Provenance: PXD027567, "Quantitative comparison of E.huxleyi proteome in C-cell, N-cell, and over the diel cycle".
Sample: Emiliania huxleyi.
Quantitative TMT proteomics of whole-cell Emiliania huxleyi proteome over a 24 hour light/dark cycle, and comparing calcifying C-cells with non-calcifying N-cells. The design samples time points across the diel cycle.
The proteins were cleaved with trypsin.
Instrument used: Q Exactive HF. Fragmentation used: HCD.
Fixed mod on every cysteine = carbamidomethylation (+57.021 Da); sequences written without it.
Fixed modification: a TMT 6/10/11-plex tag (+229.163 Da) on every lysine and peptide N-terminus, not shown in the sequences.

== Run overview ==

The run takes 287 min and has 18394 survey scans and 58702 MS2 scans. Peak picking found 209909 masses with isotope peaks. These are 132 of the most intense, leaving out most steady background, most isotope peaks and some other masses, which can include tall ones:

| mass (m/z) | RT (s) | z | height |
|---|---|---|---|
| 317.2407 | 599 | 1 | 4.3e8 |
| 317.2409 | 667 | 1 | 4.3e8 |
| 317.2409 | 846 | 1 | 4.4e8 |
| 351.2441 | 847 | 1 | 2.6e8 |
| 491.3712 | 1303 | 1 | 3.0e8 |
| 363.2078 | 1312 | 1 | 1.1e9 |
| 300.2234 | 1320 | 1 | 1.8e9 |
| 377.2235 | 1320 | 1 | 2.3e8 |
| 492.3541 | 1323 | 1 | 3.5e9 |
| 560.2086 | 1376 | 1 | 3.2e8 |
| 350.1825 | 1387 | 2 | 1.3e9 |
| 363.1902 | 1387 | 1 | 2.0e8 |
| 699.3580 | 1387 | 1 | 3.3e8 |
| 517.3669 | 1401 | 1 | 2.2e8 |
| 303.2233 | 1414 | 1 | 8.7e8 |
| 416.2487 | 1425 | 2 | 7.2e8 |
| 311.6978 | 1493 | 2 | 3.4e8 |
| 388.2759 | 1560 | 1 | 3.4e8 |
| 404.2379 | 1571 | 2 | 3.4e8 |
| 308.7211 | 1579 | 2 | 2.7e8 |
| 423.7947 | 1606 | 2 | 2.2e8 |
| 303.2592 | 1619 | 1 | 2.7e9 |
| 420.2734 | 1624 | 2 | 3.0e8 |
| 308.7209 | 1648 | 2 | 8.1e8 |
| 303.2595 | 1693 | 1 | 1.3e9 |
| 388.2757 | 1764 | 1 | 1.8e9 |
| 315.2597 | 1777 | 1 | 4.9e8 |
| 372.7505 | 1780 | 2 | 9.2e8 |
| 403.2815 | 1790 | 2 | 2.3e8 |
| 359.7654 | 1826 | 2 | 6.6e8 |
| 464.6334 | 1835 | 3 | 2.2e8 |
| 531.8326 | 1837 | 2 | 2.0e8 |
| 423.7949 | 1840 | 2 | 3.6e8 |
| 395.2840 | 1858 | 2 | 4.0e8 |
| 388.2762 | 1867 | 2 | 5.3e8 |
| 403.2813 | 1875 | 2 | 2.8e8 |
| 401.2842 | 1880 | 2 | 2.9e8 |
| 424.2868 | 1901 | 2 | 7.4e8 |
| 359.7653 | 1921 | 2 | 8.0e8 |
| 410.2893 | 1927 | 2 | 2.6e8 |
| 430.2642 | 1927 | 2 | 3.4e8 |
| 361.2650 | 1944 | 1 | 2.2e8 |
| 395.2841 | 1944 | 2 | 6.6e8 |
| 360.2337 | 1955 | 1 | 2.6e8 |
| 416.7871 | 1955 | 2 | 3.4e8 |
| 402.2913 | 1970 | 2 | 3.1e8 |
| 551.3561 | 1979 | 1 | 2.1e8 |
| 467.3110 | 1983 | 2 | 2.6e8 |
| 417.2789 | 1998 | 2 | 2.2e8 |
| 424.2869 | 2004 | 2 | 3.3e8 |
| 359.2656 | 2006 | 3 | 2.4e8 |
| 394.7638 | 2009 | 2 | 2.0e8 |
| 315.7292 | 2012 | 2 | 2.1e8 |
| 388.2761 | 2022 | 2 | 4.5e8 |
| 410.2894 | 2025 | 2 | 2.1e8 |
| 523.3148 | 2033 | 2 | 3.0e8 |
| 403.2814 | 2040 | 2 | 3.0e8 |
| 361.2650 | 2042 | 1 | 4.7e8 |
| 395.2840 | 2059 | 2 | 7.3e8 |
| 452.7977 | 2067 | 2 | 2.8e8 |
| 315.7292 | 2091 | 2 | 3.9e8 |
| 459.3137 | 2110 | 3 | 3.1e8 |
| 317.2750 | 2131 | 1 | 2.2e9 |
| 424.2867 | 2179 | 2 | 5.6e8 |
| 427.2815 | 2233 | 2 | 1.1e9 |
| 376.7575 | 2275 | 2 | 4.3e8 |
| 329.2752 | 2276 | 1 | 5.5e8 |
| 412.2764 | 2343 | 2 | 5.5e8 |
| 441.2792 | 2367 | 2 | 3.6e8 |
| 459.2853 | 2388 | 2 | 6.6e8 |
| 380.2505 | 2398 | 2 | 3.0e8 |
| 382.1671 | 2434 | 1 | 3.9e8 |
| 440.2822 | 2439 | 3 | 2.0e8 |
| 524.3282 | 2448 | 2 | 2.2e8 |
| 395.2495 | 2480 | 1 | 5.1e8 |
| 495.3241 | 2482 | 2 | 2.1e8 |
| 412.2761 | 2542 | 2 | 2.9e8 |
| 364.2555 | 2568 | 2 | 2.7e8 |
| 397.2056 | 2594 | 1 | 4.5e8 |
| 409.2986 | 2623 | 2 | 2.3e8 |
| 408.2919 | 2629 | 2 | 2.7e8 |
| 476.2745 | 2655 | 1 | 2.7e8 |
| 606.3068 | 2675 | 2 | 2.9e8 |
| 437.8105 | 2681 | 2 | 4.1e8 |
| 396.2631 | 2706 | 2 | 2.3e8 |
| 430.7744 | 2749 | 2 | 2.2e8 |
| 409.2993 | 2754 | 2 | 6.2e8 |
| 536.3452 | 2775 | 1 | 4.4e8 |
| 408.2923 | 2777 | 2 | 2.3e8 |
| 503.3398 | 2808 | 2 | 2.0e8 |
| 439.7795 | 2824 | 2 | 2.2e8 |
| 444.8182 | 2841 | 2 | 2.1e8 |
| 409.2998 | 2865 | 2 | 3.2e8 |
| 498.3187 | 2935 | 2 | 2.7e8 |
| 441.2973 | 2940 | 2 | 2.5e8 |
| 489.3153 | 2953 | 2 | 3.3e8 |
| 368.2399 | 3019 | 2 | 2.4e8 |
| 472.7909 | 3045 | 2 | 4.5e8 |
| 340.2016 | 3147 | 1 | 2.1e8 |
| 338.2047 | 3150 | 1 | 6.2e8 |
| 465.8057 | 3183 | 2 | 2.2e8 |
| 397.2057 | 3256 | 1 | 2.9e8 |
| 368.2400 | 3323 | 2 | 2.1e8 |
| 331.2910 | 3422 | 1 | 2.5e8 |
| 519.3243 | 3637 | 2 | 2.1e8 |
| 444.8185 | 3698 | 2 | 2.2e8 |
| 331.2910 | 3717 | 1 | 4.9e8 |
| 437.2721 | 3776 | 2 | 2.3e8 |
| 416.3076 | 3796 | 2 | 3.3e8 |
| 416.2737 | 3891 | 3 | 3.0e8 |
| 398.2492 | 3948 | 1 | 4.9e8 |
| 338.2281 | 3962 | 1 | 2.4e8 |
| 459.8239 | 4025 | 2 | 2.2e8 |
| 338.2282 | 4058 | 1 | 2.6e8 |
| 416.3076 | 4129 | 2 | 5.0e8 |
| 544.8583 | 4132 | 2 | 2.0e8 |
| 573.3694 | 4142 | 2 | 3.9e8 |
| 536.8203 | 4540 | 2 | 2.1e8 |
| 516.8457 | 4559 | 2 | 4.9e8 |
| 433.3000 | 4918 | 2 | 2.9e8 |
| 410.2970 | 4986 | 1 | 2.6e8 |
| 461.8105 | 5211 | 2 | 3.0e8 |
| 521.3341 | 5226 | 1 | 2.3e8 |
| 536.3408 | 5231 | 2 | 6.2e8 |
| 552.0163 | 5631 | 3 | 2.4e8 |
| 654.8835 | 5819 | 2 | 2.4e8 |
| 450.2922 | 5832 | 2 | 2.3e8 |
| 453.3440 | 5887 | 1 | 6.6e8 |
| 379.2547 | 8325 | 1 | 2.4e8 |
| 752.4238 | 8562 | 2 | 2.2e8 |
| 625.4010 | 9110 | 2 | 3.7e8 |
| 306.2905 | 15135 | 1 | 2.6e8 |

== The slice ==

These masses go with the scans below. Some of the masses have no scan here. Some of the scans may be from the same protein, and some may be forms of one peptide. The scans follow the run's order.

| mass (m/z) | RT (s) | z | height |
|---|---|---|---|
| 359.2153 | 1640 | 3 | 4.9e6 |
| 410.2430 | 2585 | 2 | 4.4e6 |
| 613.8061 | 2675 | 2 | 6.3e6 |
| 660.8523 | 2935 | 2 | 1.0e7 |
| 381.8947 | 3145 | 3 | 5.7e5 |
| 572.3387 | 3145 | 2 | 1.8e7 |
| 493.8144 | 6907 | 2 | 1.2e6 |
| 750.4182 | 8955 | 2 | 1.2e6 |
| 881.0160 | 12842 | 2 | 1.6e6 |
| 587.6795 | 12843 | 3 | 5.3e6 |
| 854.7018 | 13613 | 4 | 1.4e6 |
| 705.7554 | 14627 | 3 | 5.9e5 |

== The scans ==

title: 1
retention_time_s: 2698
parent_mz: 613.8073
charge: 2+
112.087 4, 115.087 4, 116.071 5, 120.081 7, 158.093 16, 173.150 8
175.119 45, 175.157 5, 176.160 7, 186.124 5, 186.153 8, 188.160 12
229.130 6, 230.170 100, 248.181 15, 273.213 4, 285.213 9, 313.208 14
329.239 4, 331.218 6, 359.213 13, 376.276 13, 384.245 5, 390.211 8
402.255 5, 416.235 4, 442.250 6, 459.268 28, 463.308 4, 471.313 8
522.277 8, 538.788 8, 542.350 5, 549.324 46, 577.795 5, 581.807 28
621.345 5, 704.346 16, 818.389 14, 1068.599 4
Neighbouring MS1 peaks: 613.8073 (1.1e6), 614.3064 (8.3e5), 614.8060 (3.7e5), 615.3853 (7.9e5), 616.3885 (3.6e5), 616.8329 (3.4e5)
Matches:
- M[Oxidation]EFDNVAR, probability 90%
Interpreted peaks:
mz,ion
230.170,whole tag
175.119,y1
459.268,y4
581.807,parent-64(2+)
158.093,y1-17
704.346,y6-17
818.389,b5-64
120.081,imm F
229.130,y2-17
442.250,b2-64
112.087,imm R-17

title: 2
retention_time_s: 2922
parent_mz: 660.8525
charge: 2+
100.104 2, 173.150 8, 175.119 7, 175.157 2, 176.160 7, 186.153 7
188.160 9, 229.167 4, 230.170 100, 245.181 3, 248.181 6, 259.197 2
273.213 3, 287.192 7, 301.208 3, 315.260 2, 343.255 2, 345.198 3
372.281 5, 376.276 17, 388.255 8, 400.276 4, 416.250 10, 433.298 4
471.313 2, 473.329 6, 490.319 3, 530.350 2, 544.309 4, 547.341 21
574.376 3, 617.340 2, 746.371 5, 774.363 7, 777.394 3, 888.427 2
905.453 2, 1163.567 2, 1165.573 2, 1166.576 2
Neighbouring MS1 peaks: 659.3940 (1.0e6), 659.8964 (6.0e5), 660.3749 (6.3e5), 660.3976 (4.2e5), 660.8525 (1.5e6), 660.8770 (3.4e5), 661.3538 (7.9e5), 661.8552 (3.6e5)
Matches:
- WQDDGGGK, probability 99%
Interpreted peaks:
mz,ion
230.170,whole tag
547.341,y4
376.276,y1
416.250,b1
388.255,a1
774.363,b4
746.371,a4
544.309,b2
433.298,y2
777.394,y6
490.319,y3
888.427,y7-17
905.453,y7

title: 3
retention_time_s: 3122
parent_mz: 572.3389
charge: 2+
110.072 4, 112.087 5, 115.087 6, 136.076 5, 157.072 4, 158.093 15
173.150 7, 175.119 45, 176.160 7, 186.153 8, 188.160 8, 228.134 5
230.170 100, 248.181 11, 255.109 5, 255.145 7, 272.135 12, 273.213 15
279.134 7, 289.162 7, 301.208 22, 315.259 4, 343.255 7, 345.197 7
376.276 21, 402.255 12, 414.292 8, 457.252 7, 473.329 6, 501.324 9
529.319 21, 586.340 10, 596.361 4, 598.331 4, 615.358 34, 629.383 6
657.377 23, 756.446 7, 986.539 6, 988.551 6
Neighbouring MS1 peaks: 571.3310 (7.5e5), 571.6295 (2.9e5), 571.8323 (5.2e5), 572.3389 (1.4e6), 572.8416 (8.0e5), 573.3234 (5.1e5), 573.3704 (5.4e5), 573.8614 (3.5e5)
Matches:
- ALDGAVVNR, probability 99%
Interpreted peaks:
mz,ion
230.170,whole tag
175.119,y1
615.358,y6
657.377,b5
301.208,b1
529.319,b3
158.093,y1-17
273.213,a1
272.135,y2-17
586.340,b4
501.324,a3
414.292,b2
756.446,b6
289.162,y2
629.383,a5
228.134,internal-GAV
112.087,imm R-17
598.331,y6-17

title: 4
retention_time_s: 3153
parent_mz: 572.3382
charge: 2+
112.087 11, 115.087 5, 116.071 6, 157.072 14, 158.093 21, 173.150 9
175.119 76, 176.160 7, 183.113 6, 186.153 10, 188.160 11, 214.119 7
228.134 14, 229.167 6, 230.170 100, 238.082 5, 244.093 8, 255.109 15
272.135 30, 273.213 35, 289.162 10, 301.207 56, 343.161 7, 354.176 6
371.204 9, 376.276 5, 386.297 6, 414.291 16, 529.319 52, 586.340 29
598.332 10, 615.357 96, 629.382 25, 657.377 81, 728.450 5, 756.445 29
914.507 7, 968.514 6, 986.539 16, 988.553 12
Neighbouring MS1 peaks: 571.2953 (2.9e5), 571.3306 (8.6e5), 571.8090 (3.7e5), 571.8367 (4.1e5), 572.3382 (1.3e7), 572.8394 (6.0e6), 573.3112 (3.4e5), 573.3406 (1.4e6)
Same precursor as scan 3. Recurring here: scan 3's b2, b3, b4, b5, b6, y1, y2 and y6.
Matches:
- ALDGAVVNR, probability 99%
Interpreted peaks:
mz,ion
230.170,whole tag
615.357,y6
657.377,b5
175.119,y1
301.207,b1
529.319,b3
273.213,a1
272.135,y2-17
756.445,b6
586.340,b4
629.382,a5
158.093,y1-17
414.291,b2
228.134,internal-GAV
112.087,imm R-17
289.162,y2
598.332,y6-17
371.204,y3-17
244.093,internal-DGA
214.119,internal-VN
343.161,internal-DGAV
386.297,a2
728.450,a6

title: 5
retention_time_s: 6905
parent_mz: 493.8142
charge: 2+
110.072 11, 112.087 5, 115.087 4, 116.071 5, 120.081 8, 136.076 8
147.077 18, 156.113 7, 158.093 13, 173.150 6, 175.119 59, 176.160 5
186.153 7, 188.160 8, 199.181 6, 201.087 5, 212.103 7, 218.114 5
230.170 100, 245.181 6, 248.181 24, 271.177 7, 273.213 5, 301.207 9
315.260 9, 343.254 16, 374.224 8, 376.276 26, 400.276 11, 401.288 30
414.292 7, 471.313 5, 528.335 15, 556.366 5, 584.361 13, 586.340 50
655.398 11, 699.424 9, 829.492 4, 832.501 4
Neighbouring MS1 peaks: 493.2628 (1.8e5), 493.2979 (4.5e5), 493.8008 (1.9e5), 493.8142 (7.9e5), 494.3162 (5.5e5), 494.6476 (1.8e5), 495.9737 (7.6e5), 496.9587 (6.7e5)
Matches:
- LAGDLLR, probability 50%
- IAGDLIR, probability 50%
Leucine and isoleucine cannot be told apart here.
Interpreted peaks for the first candidate:
mz,ion
230.170,whole tag
175.119,y1
586.340,b4
401.288,y3
343.254,b1
158.093,y1-17
315.260,a1
699.424,b5
414.292,b2
271.177,y2-17
471.313,b3
112.087,imm R-17

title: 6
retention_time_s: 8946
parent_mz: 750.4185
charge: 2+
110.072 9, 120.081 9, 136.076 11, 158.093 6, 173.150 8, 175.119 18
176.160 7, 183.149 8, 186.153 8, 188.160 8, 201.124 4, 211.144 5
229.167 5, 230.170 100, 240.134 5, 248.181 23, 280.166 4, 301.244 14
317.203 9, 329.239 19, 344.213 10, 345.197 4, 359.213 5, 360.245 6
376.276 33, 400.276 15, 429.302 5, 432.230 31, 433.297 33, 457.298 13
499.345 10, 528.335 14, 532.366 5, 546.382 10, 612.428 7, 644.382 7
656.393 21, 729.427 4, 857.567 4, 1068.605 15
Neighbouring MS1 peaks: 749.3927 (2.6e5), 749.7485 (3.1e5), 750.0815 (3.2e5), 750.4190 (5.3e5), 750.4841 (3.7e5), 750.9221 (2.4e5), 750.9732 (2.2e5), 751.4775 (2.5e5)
Matches:
- SDPLEGSPLSLR, probability 80%
Interpreted peaks:
mz,ion
230.170,whole tag
432.230,b2
175.119,y1
1068.605,y10
317.203,b1
158.093,y1-17
729.427,y7

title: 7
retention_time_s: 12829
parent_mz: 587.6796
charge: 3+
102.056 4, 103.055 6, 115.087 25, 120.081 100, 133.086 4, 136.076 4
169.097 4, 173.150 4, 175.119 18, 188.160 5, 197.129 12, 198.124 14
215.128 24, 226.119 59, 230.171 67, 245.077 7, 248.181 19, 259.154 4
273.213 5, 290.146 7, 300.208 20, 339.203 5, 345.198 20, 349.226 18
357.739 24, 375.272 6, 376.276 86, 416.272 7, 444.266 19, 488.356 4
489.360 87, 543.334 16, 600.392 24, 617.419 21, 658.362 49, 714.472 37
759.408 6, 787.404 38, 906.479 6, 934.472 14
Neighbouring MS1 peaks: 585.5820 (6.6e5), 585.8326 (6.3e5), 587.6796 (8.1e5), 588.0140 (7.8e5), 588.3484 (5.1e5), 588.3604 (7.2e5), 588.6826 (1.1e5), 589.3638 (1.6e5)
Matches:
- DVVDEFLPQLK, probability 99%
Interpreted peaks:
mz,ion
120.081,imm F
489.360,y2
376.276,y1
230.171,whole tag
226.119,internal-PQ
658.362,b4
787.404,b5
714.472,y4
357.739,y4(2+)
600.392,y3-17
617.419,y3
345.198,b1
444.266,b2
349.226,y4-17(2+)
543.334,b3
934.472,b6
198.124,internal-PQ-28
245.077,internal-DE
416.272,a2
906.479,a6
759.408,a5
339.203,internal-LPQ
102.056,imm E

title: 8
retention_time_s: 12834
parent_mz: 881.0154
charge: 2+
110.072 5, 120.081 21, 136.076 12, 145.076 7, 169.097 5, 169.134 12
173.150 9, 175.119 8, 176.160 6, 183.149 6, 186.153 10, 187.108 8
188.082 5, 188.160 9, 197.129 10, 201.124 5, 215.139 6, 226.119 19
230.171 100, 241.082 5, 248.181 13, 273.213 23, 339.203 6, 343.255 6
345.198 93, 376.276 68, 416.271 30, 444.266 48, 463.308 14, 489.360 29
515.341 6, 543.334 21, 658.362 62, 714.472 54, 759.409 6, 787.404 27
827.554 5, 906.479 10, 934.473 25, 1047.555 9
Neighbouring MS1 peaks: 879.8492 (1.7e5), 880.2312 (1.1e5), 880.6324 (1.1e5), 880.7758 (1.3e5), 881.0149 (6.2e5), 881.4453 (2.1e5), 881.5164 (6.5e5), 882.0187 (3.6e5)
The same neutral mass as scan 7, in a different charge state and at about the same time. The peaks in common include that scan's b2, b3, b4, b5, b6, y1, y2 and y4.
Matches:
- DVVDEFLPQLK, probability 99%
Interpreted peaks:
mz,ion
230.171,whole tag
345.198,b1
376.276,y1
658.362,b4
714.472,y4
444.266,b2
416.271,a2
489.360,y2
787.404,b5
934.473,b6
543.334,b3
120.081,imm F
226.119,internal-PQ
906.479,a6
1047.555,b7
339.203,internal-LPQ
759.409,a5
515.341,a3
827.554,y5

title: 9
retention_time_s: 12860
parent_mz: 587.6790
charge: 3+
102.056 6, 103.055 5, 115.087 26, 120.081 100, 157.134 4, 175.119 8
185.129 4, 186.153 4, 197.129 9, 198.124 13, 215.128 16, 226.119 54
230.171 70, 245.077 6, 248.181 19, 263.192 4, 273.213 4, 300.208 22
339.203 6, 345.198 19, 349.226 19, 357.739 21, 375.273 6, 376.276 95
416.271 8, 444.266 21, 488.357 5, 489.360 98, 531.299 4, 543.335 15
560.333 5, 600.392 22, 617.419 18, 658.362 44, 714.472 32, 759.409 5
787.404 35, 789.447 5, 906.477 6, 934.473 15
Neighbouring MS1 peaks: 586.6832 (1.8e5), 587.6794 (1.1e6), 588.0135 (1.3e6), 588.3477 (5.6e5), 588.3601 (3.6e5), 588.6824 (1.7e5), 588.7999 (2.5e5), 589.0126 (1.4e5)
The same neutral mass as scan 8, in a different charge state and at about the same time. The peaks in common include that scan's b2, b3, b4, b5, b6, y1, y2 and y4.
Matches:
- DVVDEFLPQLK, probability 99%
Interpreted peaks:
mz,ion
120.081,imm F
489.360,y2
376.276,y1
230.171,whole tag
226.119,internal-PQ
658.362,b4
787.404,b5
714.472,y4
600.392,y3-17
357.739,y4(2+)
444.266,b2
345.198,b1
349.226,y4-17(2+)
617.419,y3
543.335,b3
934.473,b6
198.124,internal-PQ-28
416.271,a2
245.077,internal-DE
102.056,imm E
906.477,a6
339.203,internal-LPQ
759.409,a5

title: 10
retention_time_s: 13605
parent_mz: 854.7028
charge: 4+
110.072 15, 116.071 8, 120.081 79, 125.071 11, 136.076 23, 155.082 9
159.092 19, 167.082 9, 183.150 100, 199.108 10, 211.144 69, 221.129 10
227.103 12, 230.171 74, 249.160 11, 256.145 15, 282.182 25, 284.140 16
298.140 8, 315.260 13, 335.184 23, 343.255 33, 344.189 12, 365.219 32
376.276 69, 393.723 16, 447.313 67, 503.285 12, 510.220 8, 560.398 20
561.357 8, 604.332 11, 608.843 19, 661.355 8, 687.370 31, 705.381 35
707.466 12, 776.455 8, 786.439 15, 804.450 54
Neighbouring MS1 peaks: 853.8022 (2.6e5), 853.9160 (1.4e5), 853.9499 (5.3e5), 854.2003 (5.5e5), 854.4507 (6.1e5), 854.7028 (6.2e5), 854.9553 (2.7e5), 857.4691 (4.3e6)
Matches:
- LCTTVPLATFGPWEEAGHPPEADFLAK selected as M+3, probability 90%
Interpreted peaks:
mz,ion
183.150,internal-PL-28
120.081,imm F
230.171,whole tag
211.144,internal-PL
376.276,y1
447.313,y2
804.450,b5
705.381,b4
343.255,b1
687.370,b4-18
282.182,internal-PLA
560.398,y3
159.092,imm W
608.843,y9(2+)
284.140,internal-PW
786.439,b5-18
256.145,internal-PW-28
110.072,imm H
315.260,a1
503.285,b2
707.466,y4
227.103,internal-PE
604.332,b3
199.108,internal-PE-28
155.082,internal-GP
510.220,internal-PPEAD
776.455,a5
298.140,internal-PEA

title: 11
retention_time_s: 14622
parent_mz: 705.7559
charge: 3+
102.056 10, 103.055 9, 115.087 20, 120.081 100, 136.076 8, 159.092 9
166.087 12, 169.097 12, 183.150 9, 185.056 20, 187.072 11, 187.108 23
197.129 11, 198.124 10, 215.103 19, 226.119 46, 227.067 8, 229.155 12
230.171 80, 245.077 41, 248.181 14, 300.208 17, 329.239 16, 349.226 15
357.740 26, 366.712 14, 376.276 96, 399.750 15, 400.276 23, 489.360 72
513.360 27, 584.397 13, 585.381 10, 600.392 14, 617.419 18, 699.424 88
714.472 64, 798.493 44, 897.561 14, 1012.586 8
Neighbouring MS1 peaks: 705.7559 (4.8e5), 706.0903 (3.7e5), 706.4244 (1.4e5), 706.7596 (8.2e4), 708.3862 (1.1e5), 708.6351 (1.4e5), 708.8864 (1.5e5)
Compared with scan 7, the neutral mass is about 354.23 Da heavier. Recurring here: scan 7's y1, y2, y3, y4 and y4(2+). Moved by the same mass: that scan's b1 to 699.424 (b5 here), b2 to 798.493 (b6 here), b3 to 897.561 (b7 here), b4 to 1012.586 (b8 here).
Matches:
- VAIADVVDEFLPQLK, probability 99%
Interpreted peaks:
mz,ion
120.081,imm F
376.276,y1
699.424,b5
230.171,whole tag
489.360,y2
714.472,y4
226.119,internal-PQ
798.493,b6
245.077,internal-DE
513.360,b3
357.740,y4(2+)
400.276,b2
187.108,internal-DV-28
215.103,internal-DV
617.419,y3
329.239,b1
349.226,y4-17(2+)
600.392,y3-17
897.561,b7
584.397,b4
187.072,internal-AD
102.056,imm E
198.124,internal-PQ-28
227.067,internal-DE-18
1012.586,b8

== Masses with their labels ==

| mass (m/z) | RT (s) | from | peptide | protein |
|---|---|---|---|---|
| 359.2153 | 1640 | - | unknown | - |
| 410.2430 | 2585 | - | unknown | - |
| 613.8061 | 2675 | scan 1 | M[Oxidation]EFDNVAR | Uncharacterized protein (R1FKM7) |
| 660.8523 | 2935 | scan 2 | WQDDGGGK | Uncharacterized protein (R1FKM7) |
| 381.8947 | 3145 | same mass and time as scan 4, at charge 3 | ALDGAVVNR | Uncharacterized protein (R1FKM7) |
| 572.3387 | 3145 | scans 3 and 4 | ALDGAVVNR | Uncharacterized protein (R1FKM7) |
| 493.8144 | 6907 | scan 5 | LAGDLLR (I or L uncertain) | Nuclear pore complex protein Nup85 (R1D718) |
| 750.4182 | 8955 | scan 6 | SDPLEGSPLSLR (uncertain) | Nuclear pore complex protein Nup85 (R1D718), if the peptide is right |
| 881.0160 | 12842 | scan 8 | DVVDEFLPQLK | Uncharacterized protein (R1FKM7) |
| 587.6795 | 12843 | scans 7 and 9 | DVVDEFLPQLK | Uncharacterized protein (R1FKM7) |
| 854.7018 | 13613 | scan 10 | LCTTVPLATFGPWEEAGHPPEADFLAK selected as M+3 | Uncharacterized protein (R1FKM7) |
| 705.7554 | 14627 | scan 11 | VAIADVVDEFLPQLK | Uncharacterized protein (R1FKM7) |

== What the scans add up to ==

- Scans 1, 2, 3, 4, 7, 8, 9, 10 and 11: 6 peptides of Uncharacterized protein (EMIHUDRAFT_200099, R1FKM7). These scans cover residues 35-42, 48-55, 62-85 and 96-122 of its 142 residues.